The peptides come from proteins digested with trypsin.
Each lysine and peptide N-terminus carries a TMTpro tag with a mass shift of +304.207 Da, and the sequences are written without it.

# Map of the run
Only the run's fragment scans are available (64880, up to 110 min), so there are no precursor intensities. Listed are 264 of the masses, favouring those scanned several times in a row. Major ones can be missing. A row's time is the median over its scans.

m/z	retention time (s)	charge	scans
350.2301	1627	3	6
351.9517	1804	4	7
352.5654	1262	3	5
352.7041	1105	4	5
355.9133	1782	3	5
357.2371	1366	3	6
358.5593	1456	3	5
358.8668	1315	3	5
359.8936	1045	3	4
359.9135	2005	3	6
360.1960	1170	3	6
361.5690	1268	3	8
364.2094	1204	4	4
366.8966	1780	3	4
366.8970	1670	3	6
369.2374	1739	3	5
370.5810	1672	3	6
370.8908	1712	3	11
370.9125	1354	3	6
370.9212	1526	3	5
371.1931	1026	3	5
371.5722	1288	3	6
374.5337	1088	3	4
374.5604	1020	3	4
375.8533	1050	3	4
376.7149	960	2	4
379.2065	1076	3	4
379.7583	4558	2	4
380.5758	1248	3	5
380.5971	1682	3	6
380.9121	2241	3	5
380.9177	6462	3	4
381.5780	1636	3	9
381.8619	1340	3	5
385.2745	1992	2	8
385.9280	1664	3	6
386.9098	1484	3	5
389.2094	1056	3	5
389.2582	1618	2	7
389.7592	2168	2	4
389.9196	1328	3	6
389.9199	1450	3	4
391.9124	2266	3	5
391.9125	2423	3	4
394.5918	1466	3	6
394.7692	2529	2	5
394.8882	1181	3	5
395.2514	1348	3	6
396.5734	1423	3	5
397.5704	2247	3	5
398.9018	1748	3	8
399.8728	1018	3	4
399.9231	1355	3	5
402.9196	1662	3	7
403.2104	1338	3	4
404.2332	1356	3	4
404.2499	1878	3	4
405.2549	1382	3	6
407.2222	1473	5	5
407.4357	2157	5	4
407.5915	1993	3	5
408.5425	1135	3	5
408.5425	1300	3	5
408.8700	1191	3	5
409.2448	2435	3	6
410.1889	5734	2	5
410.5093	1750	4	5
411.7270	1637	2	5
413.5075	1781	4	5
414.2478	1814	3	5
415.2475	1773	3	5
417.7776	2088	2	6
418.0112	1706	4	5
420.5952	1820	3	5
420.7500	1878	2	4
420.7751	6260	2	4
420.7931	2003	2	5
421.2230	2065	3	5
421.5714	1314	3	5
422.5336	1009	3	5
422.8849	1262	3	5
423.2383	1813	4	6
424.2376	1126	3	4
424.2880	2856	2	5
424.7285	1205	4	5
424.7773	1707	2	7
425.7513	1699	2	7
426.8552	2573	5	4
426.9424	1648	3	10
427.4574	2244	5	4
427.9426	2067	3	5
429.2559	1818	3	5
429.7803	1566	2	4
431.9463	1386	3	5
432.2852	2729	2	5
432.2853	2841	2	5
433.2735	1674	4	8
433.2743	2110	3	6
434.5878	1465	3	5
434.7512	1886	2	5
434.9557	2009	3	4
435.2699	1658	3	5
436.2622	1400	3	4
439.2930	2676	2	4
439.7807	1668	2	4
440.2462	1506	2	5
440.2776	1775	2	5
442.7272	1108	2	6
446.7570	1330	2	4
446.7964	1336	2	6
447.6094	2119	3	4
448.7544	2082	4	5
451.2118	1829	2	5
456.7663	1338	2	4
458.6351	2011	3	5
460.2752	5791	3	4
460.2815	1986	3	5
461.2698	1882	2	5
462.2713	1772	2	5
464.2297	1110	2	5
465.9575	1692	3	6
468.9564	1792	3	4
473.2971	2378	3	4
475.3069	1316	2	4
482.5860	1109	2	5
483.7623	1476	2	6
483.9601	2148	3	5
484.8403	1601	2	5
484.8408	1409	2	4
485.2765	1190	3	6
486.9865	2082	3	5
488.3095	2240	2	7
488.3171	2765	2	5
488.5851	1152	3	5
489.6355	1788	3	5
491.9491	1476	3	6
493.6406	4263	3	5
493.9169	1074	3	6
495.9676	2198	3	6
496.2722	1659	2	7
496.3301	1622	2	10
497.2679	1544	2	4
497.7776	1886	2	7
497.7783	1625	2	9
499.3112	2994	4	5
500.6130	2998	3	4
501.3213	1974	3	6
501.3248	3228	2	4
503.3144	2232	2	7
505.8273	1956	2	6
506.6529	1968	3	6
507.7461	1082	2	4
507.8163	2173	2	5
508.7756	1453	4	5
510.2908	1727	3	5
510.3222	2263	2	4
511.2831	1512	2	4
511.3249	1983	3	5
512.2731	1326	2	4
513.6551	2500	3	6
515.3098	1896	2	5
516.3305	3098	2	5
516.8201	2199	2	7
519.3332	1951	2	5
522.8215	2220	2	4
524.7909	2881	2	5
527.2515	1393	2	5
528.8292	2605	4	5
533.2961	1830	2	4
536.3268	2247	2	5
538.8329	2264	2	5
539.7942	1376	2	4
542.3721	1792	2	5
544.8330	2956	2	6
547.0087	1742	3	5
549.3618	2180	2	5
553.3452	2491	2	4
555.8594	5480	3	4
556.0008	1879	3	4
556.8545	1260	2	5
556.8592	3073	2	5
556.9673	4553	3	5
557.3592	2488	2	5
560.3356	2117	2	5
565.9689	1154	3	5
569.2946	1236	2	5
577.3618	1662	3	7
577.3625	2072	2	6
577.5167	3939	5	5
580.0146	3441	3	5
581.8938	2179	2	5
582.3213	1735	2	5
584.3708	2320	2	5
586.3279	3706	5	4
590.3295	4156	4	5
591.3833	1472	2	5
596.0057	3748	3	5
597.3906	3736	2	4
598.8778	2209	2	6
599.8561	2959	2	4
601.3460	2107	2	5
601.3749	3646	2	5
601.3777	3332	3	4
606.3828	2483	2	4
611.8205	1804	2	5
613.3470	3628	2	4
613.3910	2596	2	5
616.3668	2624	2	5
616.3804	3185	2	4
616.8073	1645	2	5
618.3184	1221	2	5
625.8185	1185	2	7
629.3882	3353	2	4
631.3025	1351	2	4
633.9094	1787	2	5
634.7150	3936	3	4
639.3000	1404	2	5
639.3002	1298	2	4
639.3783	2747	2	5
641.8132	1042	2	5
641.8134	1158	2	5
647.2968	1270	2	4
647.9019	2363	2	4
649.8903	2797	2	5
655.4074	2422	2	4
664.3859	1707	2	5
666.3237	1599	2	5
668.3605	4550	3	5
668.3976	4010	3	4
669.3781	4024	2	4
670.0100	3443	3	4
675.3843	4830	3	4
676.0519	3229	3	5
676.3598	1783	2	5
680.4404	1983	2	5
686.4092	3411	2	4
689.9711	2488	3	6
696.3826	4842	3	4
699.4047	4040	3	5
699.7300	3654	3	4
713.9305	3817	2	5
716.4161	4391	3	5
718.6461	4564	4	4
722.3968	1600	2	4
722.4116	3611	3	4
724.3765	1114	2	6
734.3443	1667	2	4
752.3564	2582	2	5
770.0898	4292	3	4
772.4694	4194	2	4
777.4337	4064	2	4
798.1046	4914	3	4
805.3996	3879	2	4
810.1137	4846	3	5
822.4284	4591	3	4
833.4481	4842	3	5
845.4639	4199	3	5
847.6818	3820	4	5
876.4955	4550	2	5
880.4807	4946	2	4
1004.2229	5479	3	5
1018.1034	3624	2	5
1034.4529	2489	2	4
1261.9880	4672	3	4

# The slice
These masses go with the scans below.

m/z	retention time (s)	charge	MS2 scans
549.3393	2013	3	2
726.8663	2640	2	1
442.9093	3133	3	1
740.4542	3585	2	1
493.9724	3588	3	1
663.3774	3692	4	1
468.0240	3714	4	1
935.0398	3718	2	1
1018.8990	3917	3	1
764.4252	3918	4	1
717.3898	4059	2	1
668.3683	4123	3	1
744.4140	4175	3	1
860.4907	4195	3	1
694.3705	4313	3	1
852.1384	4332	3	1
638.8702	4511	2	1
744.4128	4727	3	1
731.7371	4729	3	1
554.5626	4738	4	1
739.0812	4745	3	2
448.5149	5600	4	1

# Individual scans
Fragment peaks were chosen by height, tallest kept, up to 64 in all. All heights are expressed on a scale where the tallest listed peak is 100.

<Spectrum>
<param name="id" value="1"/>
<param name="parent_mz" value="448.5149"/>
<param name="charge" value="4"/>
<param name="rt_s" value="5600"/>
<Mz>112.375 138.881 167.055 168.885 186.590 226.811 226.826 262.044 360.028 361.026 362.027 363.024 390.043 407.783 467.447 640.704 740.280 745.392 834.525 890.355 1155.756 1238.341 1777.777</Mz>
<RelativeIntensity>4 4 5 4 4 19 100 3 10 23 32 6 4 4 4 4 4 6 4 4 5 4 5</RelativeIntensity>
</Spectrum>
Annotation: none
Peptide: no reliable match

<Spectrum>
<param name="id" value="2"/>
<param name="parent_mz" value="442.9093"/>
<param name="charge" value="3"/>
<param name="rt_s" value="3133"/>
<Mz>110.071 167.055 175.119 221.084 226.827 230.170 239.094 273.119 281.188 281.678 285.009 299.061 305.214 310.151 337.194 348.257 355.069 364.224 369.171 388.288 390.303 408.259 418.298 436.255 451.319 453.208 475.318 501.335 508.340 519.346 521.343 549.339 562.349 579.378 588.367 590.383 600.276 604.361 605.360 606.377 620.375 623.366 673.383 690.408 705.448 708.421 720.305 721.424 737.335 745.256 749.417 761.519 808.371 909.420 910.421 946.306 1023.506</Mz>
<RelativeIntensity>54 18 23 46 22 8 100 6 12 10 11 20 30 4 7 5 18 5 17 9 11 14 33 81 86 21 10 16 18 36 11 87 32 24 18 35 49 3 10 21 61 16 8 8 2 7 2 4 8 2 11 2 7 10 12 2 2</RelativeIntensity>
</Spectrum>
Annotation:
| m/z | ion |
|---|---|
| 175.119 | y1 |
| 453.208 | y3 |
| 600.276 | y4 |
| 737.335 | y5 |
| 369.171 | y5^2 |
| 808.371 | y6 |
| 909.420 | y7 |
| 418.298 | b1 |
| 519.346 | b2 |
| 590.383 | b3 |
| 364.224 | b4^2 |
| 273.119 | y2-NH3 |
| 720.305 | y5-NH3 |
| 501.335 | b2-H2O |
| 390.303 | a1 |
| 310.151 | int. TAH |
| 110.071 | immonium H |
| 305.214 | intact tag |
| 910.421 | y7 M+1 |
Peptide: LTAHFYDR (secure, 99%)

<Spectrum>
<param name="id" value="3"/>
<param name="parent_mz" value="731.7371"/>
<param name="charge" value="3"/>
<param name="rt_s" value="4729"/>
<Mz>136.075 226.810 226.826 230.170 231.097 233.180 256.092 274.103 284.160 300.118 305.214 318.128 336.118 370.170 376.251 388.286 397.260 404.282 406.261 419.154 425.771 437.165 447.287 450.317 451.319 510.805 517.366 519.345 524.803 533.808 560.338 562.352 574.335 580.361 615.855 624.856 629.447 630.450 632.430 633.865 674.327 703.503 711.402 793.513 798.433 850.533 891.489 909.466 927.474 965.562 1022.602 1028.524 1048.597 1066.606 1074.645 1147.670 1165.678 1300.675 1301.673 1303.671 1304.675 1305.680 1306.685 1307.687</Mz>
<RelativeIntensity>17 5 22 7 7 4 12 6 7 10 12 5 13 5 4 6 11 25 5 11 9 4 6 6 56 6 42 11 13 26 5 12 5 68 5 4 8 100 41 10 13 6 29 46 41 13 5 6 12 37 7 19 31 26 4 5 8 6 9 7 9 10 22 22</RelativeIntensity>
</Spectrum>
Annotation:
| m/z | ion |
|---|---|
| 451.319 | y1 |
| 580.361 | y2 |
| 711.402 | y3 |
| 798.433 | y4 |
| 927.474 | y5 |
| 1028.524 | y6 |
| 404.282 | b1 |
| 517.366 | b2 |
| 630.450 | b3 |
| 793.513 | b4 |
| 850.533 | b5 |
| 965.562 | b6 |
| 1066.606 | b7 |
| 1165.678 | b8 |
| 562.352 | y2-H2O |
| 909.466 | y5-H2O |
| 1048.597 | b7-H2O |
| 1147.670 | b8-H2O |
| 231.097 | int. TE |
| 256.092 | int. GDT-H2O |
| 274.103 | int. GDT |
| 300.118 | int. TES-H2O |
| 318.128 | int. TES |
| 336.118 | int. YGD |
| 437.165 | int. YGDT |
| 136.075 | immonium Y |
| 305.214 | intact tag |
Peptide: VILYGDTVTESMEK (secure, 99%)

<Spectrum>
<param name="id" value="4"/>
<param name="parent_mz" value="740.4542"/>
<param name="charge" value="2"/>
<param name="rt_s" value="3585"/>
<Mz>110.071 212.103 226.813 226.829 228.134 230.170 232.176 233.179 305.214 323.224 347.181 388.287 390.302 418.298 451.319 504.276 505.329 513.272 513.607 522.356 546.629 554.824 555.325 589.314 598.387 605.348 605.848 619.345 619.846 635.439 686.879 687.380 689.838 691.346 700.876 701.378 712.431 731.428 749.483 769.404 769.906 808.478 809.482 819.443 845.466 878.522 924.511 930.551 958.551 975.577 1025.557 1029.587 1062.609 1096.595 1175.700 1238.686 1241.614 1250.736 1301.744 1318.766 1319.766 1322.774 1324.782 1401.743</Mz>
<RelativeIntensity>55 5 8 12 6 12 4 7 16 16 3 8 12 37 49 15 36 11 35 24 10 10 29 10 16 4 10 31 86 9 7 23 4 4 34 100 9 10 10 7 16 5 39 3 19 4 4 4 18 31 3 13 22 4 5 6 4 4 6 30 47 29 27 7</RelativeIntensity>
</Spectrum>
Annotation:
| m/z | ion |
|---|---|
| 451.319 | y1 |
| 522.356 | y2 |
| 635.439 | y3 |
| 749.483 | y4 |
| 878.522 | y5 |
| 975.577 | y6 |
| 1062.609 | y7 |
| 418.298 | b1 |
| 505.329 | b2 |
| 731.428 | b4 |
| 845.466 | b5 |
| 958.551 | b6 |
| 1029.587 | b7 |
| 390.302 | a1 |
| 930.551 | a6 |
| 305.214 | intact tag |
Peptide: LSPENIAK (probable, 90%) or LSPENLAK (outside chance, 10%)
I/L variants: identical fragment masses.

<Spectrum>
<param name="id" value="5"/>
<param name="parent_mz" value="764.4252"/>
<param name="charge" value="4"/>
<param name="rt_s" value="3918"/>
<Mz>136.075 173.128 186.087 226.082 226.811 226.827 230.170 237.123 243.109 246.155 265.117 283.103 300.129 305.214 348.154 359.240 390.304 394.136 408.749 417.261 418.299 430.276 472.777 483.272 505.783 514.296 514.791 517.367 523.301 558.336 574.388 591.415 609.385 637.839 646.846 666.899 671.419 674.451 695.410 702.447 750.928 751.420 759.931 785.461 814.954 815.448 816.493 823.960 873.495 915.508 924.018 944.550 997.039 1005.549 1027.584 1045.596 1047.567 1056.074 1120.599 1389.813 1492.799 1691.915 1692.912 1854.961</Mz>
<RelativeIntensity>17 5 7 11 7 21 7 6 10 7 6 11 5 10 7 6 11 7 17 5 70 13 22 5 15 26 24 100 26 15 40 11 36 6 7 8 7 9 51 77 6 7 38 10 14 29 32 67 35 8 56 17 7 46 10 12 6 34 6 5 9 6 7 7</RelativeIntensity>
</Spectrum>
Annotation:
| m/z | ion |
|---|---|
| 246.155 | y2 |
| 359.240 | y3 |
| 430.276 | y4 |
| 558.336 | y5 |
| 671.419 | y6 |
| 785.461 | y7 |
| 609.385 | y8^2 |
| 666.899 | y9^2 |
| 1389.813 | y10 |
| 695.410 | y10^2 |
| 759.931 | y11^2 |
| 823.960 | y12^2 |
| 873.495 | y13^2 |
| 924.018 | y14^2 |
| 1005.549 | y15^2 |
| 1056.074 | y16^2 |
| 418.299 | b1 |
| 517.367 | b2 |
| 574.388 | b3 |
| 702.447 | b4 |
| 816.493 | b5 |
| 944.550 | b6 |
| 1045.596 | b7 |
| 750.928 | y11-H2O^2 |
| 751.420 | y11-NH3^2 |
| 814.954 | y12-H2O^2 |
| 815.448 | y12-NH3^2 |
| 915.508 | y14-NH3^2 |
| 997.039 | y15-NH3^2 |
| 1047.567 | y16-NH3^2 |
| 1027.584 | b7-H2O |
| 390.304 | a1 |
| 674.451 | a4 |
| 186.087 | int. GQ |
| 237.123 | int. TY-CO |
| 243.109 | int. QN |
| 265.117 | int. TY |
| 300.129 | int. GQN |
| 136.075 | immonium Y |
| 305.214 | intact tag |
Peptide: LVGQNQTYTVQEGDKNLQAIAR (secure, 99%)

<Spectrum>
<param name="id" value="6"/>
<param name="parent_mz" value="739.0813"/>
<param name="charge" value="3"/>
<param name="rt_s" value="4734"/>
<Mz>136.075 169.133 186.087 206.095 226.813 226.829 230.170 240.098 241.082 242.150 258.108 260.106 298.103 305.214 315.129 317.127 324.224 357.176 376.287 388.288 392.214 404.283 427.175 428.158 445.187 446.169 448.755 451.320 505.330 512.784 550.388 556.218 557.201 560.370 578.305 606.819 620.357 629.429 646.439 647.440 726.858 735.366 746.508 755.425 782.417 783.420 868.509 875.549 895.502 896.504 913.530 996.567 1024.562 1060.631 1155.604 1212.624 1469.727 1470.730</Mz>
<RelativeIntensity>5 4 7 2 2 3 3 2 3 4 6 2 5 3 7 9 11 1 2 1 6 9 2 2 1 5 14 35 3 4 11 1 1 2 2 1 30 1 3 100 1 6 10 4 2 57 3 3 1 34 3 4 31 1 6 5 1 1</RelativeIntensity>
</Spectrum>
Annotation:
| m/z | ion |
|---|---|
| 451.320 | y1 |
| 550.388 | y2 |
| 647.440 | y3 |
| 324.224 | y3^2 |
| 746.508 | y4 |
| 875.549 | y5 |
| 1060.631 | y7 |
| 404.283 | b1 |
| 505.330 | b2 |
| 620.357 | b3 |
| 783.420 | b4 |
| 896.504 | b5 |
| 1024.562 | b6 |
| 1155.604 | b7 |
| 1212.624 | b8 |
| 1469.727 | b10 |
| 629.429 | y3-H2O |
| 376.287 | a1 |
| 755.425 | a4 |
| 868.509 | a5 |
| 996.567 | a6 |
| 186.087 | int. GQ |
| 240.098 | int. QE-H2O |
| 242.150 | int. LQ |
| 258.108 | int. QE |
| 260.106 | int. QM |
| 315.129 | int. GQE |
| 317.127 | int. QMG |
| 357.176 | int. QEV |
| 445.187 | int. QMGQ |
| 446.169 | int. MGQE |
| 136.075 | immonium Y |
| 305.214 | intact tag |
| 1470.730 | b10 M+1 |
Peptide: VTDYLQMGQEVPVK (secure, 99%)

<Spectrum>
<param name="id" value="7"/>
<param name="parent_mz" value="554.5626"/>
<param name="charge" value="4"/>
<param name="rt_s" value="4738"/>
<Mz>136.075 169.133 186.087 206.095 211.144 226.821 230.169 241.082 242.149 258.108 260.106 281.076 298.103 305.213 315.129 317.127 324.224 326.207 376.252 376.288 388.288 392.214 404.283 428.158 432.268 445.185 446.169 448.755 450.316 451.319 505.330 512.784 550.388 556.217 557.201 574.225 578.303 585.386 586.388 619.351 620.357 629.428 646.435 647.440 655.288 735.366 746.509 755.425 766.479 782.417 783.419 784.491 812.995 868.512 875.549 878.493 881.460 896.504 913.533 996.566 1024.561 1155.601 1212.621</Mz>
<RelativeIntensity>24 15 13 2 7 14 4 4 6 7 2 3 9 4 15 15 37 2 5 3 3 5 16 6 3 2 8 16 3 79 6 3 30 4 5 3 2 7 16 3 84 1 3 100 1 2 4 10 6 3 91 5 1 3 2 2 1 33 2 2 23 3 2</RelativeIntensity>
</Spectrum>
Same neutral mass as scan 6, at another charge and at about the same time. Shared peaks include that scan's b7, b8, y1, y2, y3, y3^2, y4 and y5.
Annotation:
| m/z | ion |
|---|---|
| 451.319 | y1 |
| 550.388 | y2 |
| 647.440 | y3 |
| 324.224 | y3^2 |
| 746.509 | y4 |
| 875.549 | y5 |
| 404.283 | b1 |
| 505.330 | b2 |
| 620.357 | b3 |
| 783.419 | b4 |
| 896.504 | b5 |
| 1024.561 | b6 |
| 1155.601 | b7 |
| 1212.621 | b8 |
| 629.428 | y3-H2O |
| 878.493 | b5-H2O |
| 376.288 | a1 |
| 755.425 | a4 |
| 868.512 | a5 |
| 996.566 | a6 |
| 186.087 | int. GQ |
| 242.149 | int. LQ |
| 258.108 | int. QE |
| 260.106 | int. QM |
| 315.129 | int. GQE |
| 317.127 | int. QMG |
| 445.185 | int. QMGQ |
| 446.169 | int. MGQE |
| 136.075 | immonium Y |
| 305.213 | intact tag |
Peptide: VTDYLQMGQEVPVK (secure, 99%)

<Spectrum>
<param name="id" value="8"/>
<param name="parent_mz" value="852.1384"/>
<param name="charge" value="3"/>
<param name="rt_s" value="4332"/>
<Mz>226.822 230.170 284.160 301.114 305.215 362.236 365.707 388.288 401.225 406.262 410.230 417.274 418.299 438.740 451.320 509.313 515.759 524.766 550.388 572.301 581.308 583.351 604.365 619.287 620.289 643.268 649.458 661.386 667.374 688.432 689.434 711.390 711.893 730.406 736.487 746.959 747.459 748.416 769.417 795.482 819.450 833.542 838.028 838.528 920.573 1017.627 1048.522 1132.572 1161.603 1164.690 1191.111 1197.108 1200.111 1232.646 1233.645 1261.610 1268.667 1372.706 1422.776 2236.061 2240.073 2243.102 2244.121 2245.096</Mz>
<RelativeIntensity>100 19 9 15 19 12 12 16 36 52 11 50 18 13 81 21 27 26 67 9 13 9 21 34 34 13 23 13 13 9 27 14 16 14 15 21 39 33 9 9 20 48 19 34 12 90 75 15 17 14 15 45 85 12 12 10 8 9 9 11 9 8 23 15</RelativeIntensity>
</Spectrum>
Annotation:
| m/z | ion |
|---|---|
| 451.320 | y1 |
| 550.388 | y2 |
| 649.458 | y3 |
| 736.487 | y4 |
| 833.542 | y5 |
| 417.274 | y5^2 |
| 920.573 | y6 |
| 1017.627 | y7 |
| 509.313 | y7^2 |
| 1164.690 | y8 |
| 406.262 | b1 |
| 604.365 | b3 |
| 661.386 | b4 |
| 748.416 | b5 |
| 819.450 | b6 |
| 1048.522 | b9 |
| 1161.603 | b10 |
| 1232.646 | b11 |
| 730.406 | b5-H2O |
| 1372.706 | b13-H2O |
| 284.160 | int. PSV |
| 301.114 | int. AGGD |
| 305.215 | intact tag |
| 1233.645 | b11 M+1 |
Peptide: TPTGSAGGDLAGTFPSPSVVK (secure, 99%)

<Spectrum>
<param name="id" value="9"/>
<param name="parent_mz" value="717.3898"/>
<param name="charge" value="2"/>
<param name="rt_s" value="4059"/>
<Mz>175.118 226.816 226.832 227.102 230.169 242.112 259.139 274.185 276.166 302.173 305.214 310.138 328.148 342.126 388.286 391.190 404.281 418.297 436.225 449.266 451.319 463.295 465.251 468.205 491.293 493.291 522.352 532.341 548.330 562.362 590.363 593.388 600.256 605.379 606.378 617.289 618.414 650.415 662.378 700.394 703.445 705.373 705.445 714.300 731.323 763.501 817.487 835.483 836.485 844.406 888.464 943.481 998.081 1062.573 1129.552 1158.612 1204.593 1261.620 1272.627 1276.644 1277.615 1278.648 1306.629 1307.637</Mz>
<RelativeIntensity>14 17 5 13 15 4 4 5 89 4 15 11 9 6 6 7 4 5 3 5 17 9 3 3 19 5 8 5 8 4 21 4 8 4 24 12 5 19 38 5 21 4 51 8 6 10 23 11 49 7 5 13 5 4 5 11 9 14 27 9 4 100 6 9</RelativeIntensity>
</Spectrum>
Annotation:
| m/z | ion |
|---|---|
| 175.118 | y1 |
| 276.166 | y2 |
| 391.190 | y3 |
| 617.289 | y5 |
| 731.323 | y6 |
| 844.406 | y7 |
| 943.481 | y8 |
| 491.293 | b1 |
| 590.363 | b2 |
| 703.445 | b3 |
| 817.487 | b4 |
| 1158.612 | b7 |
| 259.139 | y2-NH3 |
| 600.256 | y5-NH3 |
| 714.300 | y6-NH3 |
| 463.295 | a1 |
| 562.362 | a2 |
| 342.126 | int. PED |
| 305.214 | intact tag |
Peptide: WVLNPEDTR (secure, 99%)

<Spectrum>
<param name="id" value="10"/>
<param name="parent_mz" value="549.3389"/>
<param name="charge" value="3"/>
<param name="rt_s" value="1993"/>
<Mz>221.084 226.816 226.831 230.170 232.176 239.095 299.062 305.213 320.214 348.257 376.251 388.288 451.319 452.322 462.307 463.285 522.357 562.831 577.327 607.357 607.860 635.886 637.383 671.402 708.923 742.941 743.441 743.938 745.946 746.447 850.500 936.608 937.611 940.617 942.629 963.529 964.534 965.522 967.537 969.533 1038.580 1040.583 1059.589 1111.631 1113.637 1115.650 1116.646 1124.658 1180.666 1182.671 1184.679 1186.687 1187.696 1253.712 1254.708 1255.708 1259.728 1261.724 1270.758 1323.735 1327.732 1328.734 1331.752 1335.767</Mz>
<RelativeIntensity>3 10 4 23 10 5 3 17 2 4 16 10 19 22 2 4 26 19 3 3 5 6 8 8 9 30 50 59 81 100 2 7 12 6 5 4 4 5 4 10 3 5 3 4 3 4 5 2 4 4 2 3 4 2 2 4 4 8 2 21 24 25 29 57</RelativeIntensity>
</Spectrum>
Annotation:
| m/z | ion |
|---|---|
| 451.319 | y1 |
| 522.357 | y2 |
| 637.383 | y3 |
| 1270.758 | y6 |
| 635.886 | y6^2 |
| 376.251 | b1 |
| 463.285 | b2 |
| 577.327 | b3 |
| 1124.658 | b5 |
| 562.831 | b5^2 |
| 348.257 | a1 |
| 305.213 | intact tag |
Peptide: ASNKDAK (probable, 90%)

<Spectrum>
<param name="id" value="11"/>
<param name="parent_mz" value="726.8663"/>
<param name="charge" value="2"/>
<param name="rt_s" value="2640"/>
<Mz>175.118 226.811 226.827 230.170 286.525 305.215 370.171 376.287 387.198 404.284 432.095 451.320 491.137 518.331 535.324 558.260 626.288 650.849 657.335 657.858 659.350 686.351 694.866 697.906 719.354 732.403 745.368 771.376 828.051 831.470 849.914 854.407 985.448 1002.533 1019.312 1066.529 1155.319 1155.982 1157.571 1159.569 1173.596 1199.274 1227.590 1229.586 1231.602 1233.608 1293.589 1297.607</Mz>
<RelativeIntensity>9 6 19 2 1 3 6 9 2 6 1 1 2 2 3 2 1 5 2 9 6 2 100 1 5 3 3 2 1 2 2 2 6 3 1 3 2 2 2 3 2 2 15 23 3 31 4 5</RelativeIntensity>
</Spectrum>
Annotation:
| m/z | ion |
|---|---|
| 175.118 | y1 |
| 387.198 | y3 |
| 558.260 | y5 |
| 657.335 | y6 |
| 771.376 | y7 |
| 404.284 | b1 |
| 535.324 | b2 |
| 1066.529 | b7 |
| 370.171 | y3-NH3 |
| 854.407 | y8-CH4SO |
| 985.448 | y9-CH4SO |
| 732.403 | b4-CH4SO |
| 831.470 | b5-CH4SO |
| 1002.533 | b7-CH4SO |
| 376.287 | a1 |
| 694.866 | precursor-CH4SO^2 |
| 305.215 | intact tag |
Peptide: VMM(+15.99)NVGNPDR (probable, 85%) or something else (outside chance, 15%)

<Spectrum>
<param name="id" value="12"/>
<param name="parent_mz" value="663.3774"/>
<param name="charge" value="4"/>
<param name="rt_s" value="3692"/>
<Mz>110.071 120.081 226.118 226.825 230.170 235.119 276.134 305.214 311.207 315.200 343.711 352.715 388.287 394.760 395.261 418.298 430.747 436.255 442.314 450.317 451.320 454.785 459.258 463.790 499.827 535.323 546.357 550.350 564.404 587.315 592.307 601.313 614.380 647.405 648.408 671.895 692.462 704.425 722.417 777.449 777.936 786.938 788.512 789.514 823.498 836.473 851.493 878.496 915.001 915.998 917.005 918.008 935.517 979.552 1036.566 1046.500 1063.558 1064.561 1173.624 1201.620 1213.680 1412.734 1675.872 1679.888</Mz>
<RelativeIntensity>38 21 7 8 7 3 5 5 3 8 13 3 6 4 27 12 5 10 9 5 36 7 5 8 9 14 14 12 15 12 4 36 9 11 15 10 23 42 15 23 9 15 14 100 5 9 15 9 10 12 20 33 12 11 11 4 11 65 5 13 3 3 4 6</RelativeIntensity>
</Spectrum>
Annotation:
| m/z | ion |
|---|---|
| 451.320 | y1 |
| 442.314 | y2^2 |
| 499.827 | y3^2 |
| 550.350 | y4^2 |
| 614.380 | y5^2 |
| 671.895 | y6^2 |
| 722.417 | y7^2 |
| 786.938 | y8^2 |
| 836.473 | y9^2 |
| 418.298 | b1 |
| 546.357 | b2 |
| 647.405 | b3 |
| 704.425 | b4 |
| 851.493 | b5 |
| 979.552 | b6 |
| 777.936 | y8-H2O^2 |
| 823.498 | a5 |
| 120.081 | immonium F |
| 305.214 | intact tag |
Peptide: LQTGFQVETDQTDKK (secure, 99%)
Apparently also in the isolation window: MVLETGEHPGALK [z=3] - b2 535.323, y2 564.404, b3 648.408, y4 692.462, b4 777.449, y5 789.514, b5 878.496, b6 935.517, b7 1064.561, b8 1201.620, y9 1213.680

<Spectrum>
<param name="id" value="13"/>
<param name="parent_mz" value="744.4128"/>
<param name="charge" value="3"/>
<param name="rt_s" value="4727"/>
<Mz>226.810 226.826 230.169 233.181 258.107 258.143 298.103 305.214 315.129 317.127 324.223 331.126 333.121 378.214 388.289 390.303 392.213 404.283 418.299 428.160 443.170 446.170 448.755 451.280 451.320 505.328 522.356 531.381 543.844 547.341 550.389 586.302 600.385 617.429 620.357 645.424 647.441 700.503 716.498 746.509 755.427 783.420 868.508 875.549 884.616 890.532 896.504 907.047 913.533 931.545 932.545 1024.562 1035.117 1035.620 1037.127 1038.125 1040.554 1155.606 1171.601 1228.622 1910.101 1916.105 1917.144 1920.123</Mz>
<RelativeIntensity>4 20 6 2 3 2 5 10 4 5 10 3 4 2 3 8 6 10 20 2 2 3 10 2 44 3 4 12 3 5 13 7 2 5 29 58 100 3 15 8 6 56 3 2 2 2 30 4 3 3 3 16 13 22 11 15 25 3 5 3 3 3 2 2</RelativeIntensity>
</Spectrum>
Against scan 6, this peptide measures about 15.99 Da heavier. Recurring here: scan 6's b5, b6, y1, y2, y3, y3^2, y4 and y5. Moved by the same mass: scan 6's b7 to 1171.601, b8 to 1228.622.
Annotation:
| m/z | ion |
|---|---|
| 451.320 | y1 |
| 550.389 | y2 |
| 647.441 | y3 |
| 324.223 | y3^2 |
| 746.509 | y4 |
| 875.549 | y5 |
| 404.283 | b1 |
| 505.328 | b2 |
| 620.357 | b3 |
| 783.420 | b4 |
| 896.504 | b5 |
| 1024.562 | b6 |
| 1171.601 | b7 |
| 1228.622 | b8 |
| 755.427 | a4 |
| 868.508 | a5 |
| 258.107 | int. QE |
| 315.129 | int. GQE |
| 333.121 | int. QM(+15.99)G |
| 305.214 | intact tag |
Peptide: VTDYLQM(+15.99)GQEVPVK (secure, 99%)

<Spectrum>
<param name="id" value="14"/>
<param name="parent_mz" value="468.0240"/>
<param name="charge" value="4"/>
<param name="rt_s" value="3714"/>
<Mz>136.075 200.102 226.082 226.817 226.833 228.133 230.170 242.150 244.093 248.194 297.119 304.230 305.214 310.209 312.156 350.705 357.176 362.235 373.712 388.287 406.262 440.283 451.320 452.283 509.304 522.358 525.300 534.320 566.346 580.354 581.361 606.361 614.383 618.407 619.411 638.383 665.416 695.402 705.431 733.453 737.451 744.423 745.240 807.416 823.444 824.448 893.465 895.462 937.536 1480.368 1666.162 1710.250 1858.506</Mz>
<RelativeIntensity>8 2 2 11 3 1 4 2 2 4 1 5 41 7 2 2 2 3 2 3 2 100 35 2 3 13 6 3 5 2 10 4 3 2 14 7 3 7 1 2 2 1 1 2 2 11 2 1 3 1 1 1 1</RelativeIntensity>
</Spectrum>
Annotation:
| m/z | ion |
|---|---|
| 451.320 | y1 |
| 522.358 | y2 |
| 619.411 | y3 |
| 310.209 | y3^2 |
| 733.453 | y4 |
| 581.361 | b2 |
| 695.402 | b3 |
| 824.448 | b4 |
| 937.536 | b5 |
| 807.416 | b4-NH3 |
| 440.283 | a1 |
| 200.102 | int. QA |
| 226.082 | int. NE-H2O |
| 228.133 | int. IN |
| 242.150 | int. LQ |
| 244.093 | int. NE |
| 357.176 | int. INE |
| 136.075 | immonium Y |
| 305.214 | intact tag |
Peptide: YINELQANPAK (secure, 99%)

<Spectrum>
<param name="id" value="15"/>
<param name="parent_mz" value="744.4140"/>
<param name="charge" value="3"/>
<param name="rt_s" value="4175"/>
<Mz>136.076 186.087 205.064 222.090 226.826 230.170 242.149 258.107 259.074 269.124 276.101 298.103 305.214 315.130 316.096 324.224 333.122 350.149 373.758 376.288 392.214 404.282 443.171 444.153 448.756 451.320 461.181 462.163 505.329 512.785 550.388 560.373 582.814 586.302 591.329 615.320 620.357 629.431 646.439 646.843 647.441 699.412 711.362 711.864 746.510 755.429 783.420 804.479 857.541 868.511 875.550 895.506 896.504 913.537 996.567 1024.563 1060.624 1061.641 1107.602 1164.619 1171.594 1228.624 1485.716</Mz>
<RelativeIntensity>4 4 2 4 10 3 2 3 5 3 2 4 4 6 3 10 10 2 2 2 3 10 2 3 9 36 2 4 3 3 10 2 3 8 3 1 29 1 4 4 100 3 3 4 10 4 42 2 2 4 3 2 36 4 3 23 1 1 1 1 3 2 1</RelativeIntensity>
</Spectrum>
Same precursor as scan 13, but 9 min earlier. The peaks in common include that scan's b7, b8, y1, y2, y3, y3^2, y4 and y5.
Annotation:
| m/z | ion |
|---|---|
| 451.320 | y1 |
| 550.388 | y2 |
| 647.441 | y3 |
| 324.224 | y3^2 |
| 746.510 | y4 |
| 373.758 | y4^2 |
| 875.550 | y5 |
| 1060.624 | y7 |
| 404.282 | b1 |
| 505.329 | b2 |
| 620.357 | b3 |
| 783.420 | b4 |
| 896.504 | b5 |
| 1024.563 | b6 |
| 1171.594 | b7 |
| 1228.624 | b8 |
| 1485.716 | b10 |
| 629.431 | y3-H2O |
| 857.541 | y5-H2O |
| 1107.602 | b7-CH4SO |
| 1164.619 | b8-CH4SO |
| 376.288 | a1 |
| 755.429 | a4 |
| 868.511 | a5 |
| 996.567 | a6 |
| 186.087 | int. GQ |
| 205.064 | int. M(+15.99)G |
| 242.149 | int. LQ |
| 258.107 | int. QE |
| 276.101 | int. QM(+15.99) |
| 315.130 | int. GQE |
| 333.122 | int. QM(+15.99)G |
| 461.181 | int. QM(+15.99)GQ |
| 462.163 | int. M(+15.99)GQE |
| 136.076 | immonium Y |
| 305.214 | intact tag |
Peptide: VTDYLQM(+15.99)GQEVPVK (secure, 99%)

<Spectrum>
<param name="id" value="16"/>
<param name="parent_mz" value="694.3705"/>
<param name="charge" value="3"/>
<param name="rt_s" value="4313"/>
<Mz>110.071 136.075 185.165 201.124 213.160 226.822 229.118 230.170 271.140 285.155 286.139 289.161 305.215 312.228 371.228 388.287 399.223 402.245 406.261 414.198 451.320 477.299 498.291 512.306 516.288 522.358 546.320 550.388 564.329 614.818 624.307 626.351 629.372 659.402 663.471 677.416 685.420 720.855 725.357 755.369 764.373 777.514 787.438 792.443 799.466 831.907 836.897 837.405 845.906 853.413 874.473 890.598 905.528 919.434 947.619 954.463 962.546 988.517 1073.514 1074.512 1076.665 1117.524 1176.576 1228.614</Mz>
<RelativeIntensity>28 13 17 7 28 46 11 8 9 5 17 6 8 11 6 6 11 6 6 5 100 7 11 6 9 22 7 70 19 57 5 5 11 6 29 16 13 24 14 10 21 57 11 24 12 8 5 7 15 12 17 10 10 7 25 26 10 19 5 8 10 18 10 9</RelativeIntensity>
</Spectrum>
Annotation:
| m/z | ion |
|---|---|
| 289.161 | y3 |
| 402.245 | y4 |
| 516.288 | y5 |
| 629.372 | y6 |
| 787.438 | y8 |
| 874.473 | y9 |
| 988.517 | y10 |
| 1176.576 | y12 |
| 406.261 | b1 |
| 477.299 | b2 |
| 564.329 | b3 |
| 677.416 | b4 |
| 792.443 | b5 |
| 905.528 | b6 |
| 962.546 | b7 |
| 546.320 | b3-H2O |
| 659.402 | b4-H2O |
| 305.215 | intact tag |
Peptide: TASIN(+0.98)LGMNSSALNIGGR (secure, 99%)

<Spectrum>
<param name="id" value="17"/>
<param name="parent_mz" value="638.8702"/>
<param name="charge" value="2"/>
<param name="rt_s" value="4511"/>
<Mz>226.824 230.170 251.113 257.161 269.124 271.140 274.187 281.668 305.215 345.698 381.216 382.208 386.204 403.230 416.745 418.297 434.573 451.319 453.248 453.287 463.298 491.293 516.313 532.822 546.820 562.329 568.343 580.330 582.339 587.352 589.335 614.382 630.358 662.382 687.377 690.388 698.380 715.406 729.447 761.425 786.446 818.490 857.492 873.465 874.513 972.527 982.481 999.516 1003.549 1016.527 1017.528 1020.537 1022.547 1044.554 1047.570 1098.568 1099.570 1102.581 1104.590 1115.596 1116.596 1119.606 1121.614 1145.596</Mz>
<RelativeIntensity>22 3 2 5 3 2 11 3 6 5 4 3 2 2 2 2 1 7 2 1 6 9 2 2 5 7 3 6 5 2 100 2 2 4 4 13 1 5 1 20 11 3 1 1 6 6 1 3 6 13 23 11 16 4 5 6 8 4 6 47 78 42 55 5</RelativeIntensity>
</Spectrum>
Annotation:
| m/z | ion |
|---|---|
| 274.187 | y2 |
| 403.230 | y3 |
| 516.313 | y4 |
| 587.352 | y5 |
| 715.406 | y6 |
| 786.446 | y7 |
| 491.293 | b1 |
| 562.329 | b2 |
| 690.388 | b3 |
| 761.425 | b4 |
| 874.513 | b5 |
| 1003.549 | b6 |
| 580.330 | b7^2 |
| 257.161 | y2-NH3 |
| 386.204 | y3-NH3 |
| 698.380 | y6-NH3 |
| 463.298 | a1 |
| 630.358 | precursor-NH3^2 |
| 305.215 | intact tag |
Peptide: WAQALERV (secure, 99%)

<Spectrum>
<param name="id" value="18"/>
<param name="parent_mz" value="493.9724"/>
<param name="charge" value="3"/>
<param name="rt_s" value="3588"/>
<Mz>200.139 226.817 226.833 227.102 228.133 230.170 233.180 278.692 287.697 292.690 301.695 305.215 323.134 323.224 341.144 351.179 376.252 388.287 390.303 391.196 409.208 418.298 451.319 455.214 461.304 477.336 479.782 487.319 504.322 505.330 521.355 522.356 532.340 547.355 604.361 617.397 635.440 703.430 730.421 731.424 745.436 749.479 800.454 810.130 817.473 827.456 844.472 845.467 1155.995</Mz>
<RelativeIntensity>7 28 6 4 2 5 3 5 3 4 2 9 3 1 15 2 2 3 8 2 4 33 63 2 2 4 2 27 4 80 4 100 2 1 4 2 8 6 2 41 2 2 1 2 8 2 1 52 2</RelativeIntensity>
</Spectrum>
Same neutral mass as scan 4, in a different charge state and at about the same time. The peaks in common include scan 4's b1, b2, b4, b5, y1, y2, y3 and y4.
Annotation:
| m/z | ion |
|---|---|
| 451.319 | y1 |
| 522.356 | y2 |
| 635.440 | y3 |
| 749.479 | y4 |
| 418.298 | b1 |
| 505.330 | b2 |
| 731.424 | b4 |
| 845.467 | b5 |
| 479.782 | y6-NH3^2 |
| 487.319 | b2-H2O |
| 827.456 | b5-H2O |
| 390.303 | a1 |
| 477.336 | a2 |
| 703.430 | a4 |
| 817.473 | a5 |
| 200.139 | int. NI-CO |
| 227.102 | int. PE |
| 228.133 | int. NI |
| 323.134 | int. PEN-H2O |
| 341.144 | int. PEN |
| 305.215 | intact tag |
Peptide: LSPENIAK (probable, 90%) or LSPENLAK (outside chance, 10%)
I/L variants: identical fragment masses.

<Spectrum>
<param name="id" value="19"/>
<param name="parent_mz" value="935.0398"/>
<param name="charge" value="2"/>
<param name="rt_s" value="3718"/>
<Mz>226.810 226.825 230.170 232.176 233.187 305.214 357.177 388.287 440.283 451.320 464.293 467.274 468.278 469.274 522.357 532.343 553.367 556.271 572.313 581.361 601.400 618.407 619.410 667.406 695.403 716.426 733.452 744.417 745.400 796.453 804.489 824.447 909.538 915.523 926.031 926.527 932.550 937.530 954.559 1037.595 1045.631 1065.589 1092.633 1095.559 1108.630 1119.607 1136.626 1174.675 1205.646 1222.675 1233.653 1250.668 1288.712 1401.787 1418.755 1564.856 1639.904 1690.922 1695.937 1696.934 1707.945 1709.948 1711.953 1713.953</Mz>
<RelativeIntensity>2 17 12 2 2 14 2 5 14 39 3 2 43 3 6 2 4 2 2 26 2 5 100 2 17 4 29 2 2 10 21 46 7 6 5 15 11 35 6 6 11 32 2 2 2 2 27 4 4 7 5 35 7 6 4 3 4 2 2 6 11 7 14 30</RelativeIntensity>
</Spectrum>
Same neutral mass as scan 14, in a different charge state and at about the same time. Shared peaks include that scan's b2, b3, b4, b5, y1, y2, y3 and y4.
Annotation:
| m/z | ion |
|---|---|
| 451.320 | y1 |
| 522.357 | y2 |
| 619.410 | y3 |
| 733.452 | y4 |
| 804.489 | y5 |
| 932.550 | y6 |
| 1045.631 | y7 |
| 1174.675 | y8 |
| 1288.712 | y9 |
| 468.278 | b1 |
| 581.361 | b2 |
| 695.403 | b3 |
| 824.447 | b4 |
| 937.530 | b5 |
| 1065.589 | b6 |
| 1136.626 | b7 |
| 1250.668 | b8 |
| 1418.755 | b10 |
| 601.400 | y3-H2O |
| 716.426 | y4-NH3 |
| 915.523 | y6-NH3 |
| 1119.607 | b7-NH3 |
| 1233.653 | b8-NH3 |
| 440.283 | a1 |
| 553.367 | a2 |
| 667.406 | a3 |
| 796.453 | a4 |
| 909.538 | a5 |
| 1037.595 | a6 |
| 1108.630 | a7 |
| 1222.675 | a8 |
| 926.031 | precursor-H2O^2 |
| 926.527 | precursor-NH3^2 |
| 357.177 | int. INE |
| 305.214 | intact tag |
Peptide: YINELQANPAK (secure, 99%)

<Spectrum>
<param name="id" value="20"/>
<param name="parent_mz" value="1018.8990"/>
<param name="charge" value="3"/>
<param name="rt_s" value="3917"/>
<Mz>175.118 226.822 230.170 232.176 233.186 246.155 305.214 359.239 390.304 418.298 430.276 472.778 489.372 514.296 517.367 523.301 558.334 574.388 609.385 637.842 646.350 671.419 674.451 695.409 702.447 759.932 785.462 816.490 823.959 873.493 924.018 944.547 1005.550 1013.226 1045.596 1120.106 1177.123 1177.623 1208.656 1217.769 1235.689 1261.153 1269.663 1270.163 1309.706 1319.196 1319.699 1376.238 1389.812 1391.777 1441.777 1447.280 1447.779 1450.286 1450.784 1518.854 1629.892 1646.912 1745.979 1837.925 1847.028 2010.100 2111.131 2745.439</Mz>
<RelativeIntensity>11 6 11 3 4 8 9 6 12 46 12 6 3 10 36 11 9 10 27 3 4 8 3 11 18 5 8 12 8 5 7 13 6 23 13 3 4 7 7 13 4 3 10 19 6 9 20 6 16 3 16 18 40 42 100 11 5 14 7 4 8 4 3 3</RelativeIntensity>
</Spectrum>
The same neutral mass as scan 5, at another charge and at about the same time. The peaks in common include that scan's y8^2, y10, y10^2, y11^2, y12^2, y13^2, y14^2 and y15^2.
Annotation:
| m/z | ion |
|---|---|
| 175.118 | y1 |
| 246.155 | y2 |
| 359.239 | y3 |
| 430.276 | y4 |
| 558.334 | y5 |
| 671.419 | y6 |
| 785.462 | y7 |
| 1217.769 | y8 |
| 609.385 | y8^2 |
| 1389.812 | y10 |
| 695.409 | y10^2 |
| 1518.854 | y11 |
| 759.932 | y11^2 |
| 1646.912 | y12 |
| 823.959 | y12^2 |
| 1745.979 | y13 |
| 873.493 | y13^2 |
| 1847.028 | y14 |
| 924.018 | y14^2 |
| 2010.100 | y15 |
| 1005.550 | y15^2 |
| 2111.131 | y16 |
| 1120.106 | y17^2 |
| 1177.123 | y18^2 |
| 1269.663 | y20^2 |
| 1319.196 | y21^2 |
| 418.298 | b1 |
| 517.367 | b2 |
| 574.388 | b3 |
| 702.447 | b4 |
| 816.490 | b5 |
| 944.547 | b6 |
| 1045.596 | b7 |
| 1208.656 | b8 |
| 1309.706 | b9 |
| 1837.925 | b14 |
| 1629.892 | y12-NH3 |
| 1261.153 | y20-NH3^2 |
| 390.304 | a1 |
| 489.372 | a2 |
| 674.451 | a4 |
| 1013.226 | precursor-NH3^3 |
| 305.214 | intact tag |
| 1177.623 | y18^2 M+1 |
| 1270.163 | y20^2 M+1 |
| 1319.699 | y21^2 M+1 |
Peptide: LVGQNQTYTVQEGDKNLQAIAR (secure, 99%)

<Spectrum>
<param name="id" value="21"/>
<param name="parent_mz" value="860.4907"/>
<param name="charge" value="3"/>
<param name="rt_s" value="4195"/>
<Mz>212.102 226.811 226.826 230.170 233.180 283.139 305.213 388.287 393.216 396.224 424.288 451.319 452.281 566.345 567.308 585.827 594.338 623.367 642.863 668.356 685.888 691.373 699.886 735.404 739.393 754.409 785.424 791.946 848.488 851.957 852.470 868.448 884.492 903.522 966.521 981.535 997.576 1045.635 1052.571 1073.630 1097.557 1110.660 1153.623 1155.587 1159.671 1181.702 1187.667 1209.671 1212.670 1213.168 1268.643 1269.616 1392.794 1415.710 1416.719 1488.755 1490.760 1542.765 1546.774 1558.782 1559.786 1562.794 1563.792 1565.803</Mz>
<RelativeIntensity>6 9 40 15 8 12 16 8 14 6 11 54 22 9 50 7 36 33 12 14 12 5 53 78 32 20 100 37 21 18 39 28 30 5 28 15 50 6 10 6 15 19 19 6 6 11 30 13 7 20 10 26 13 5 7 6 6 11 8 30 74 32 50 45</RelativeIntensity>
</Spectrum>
Annotation:
| m/z | ion |
|---|---|
| 785.424 | y7 |
| 393.216 | y7^2 |
| 884.492 | y8 |
| 997.576 | y9 |
| 1110.660 | y10 |
| 1181.702 | y11 |
| 1392.794 | y13 |
| 903.522 | b5 |
| 1073.630 | b7 |
| 1187.667 | b8 |
| 594.338 | b8^2 |
| 642.863 | b9^2 |
| 699.886 | b10^2 |
| 735.404 | b11^2 |
| 791.946 | b12^2 |
| 848.488 | b13^2 |
| 585.827 | b8-NH3^2 |
| 691.373 | b10-NH3^2 |
| 1045.635 | a7 |
| 1159.671 | a8 |
| 283.139 | int. PNA |
| 396.224 | int. PNAI |
| 305.213 | intact tag |
Peptide: ARLEEGLNPNAILVPQQGVTR (probable, 90%)
Apparently also in the isolation window: FDTALNMGDK [z=2] - y1 451.319, y2 566.345, b2 567.308, y3 623.367, b3 668.356, b4 739.393, y4 754.409, y5 868.448, b6 966.521, y6 981.535, y7 1052.571, b7 1097.557, y8 1153.623, y9 1268.643, b9 1269.616

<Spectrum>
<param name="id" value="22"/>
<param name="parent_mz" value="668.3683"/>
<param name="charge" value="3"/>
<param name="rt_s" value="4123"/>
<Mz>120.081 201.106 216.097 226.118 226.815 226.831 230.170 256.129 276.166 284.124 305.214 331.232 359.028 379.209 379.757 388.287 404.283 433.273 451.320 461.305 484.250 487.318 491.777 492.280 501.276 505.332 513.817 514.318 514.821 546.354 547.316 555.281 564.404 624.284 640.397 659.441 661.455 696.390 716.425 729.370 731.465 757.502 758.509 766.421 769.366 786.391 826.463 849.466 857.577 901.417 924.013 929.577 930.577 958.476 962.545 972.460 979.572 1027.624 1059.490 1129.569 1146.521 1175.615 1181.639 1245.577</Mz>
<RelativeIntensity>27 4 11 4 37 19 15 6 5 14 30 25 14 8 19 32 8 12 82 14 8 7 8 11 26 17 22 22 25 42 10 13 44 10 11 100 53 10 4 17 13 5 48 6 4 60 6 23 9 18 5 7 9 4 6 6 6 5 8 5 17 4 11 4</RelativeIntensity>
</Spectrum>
Annotation:
| m/z | ion |
|---|---|
| 276.166 | y2 |
| 501.276 | y4 |
| 729.370 | y6 |
| 786.391 | y7 |
| 901.417 | y8 |
| 972.460 | y9 |
| 1059.490 | y10 |
| 1146.521 | y11 |
| 1245.577 | y12 |
| 433.273 | b2 |
| 546.354 | b3 |
| 659.441 | b4 |
| 758.509 | b5 |
| 857.577 | b6 |
| 484.250 | y4-NH3 |
| 769.366 | y7-NH3 |
| 305.214 | intact tag |
Peptide: GAILVVSSADGPMPQTR (secure, 99%)

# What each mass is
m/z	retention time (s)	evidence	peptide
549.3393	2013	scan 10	ASNKDAK
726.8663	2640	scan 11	VMM(+15.99)NVGNPDR
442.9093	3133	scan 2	LTAHFYDR
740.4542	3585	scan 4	LSPENIAK
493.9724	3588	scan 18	LSPENIAK
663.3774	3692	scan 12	LQTGFQVETDQTDKK
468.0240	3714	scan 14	YINELQANPAK
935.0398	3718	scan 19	YINELQANPAK
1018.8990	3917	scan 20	LVGQNQTYTVQEGDKNLQAIAR
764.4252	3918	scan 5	LVGQNQTYTVQEGDKNLQAIAR
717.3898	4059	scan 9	WVLNPEDTR
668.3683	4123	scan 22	GAILVVSSADGPMPQTR
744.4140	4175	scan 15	VTDYLQM(+15.99)GQEVPVK
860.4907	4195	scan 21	ARLEEGLNPNAILVPQQGVTR
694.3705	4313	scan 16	TASIN(+0.98)LGMNSSALNIGGR
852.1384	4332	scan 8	TPTGSAGGDLAGTFPSPSVVK
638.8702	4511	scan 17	WAQALERV
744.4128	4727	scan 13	VTDYLQM(+15.99)GQEVPVK
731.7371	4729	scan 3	VILYGDTVTESMEK
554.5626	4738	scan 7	VTDYLQMGQEVPVK
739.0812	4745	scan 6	VTDYLQMGQEVPVK
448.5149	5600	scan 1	not assigned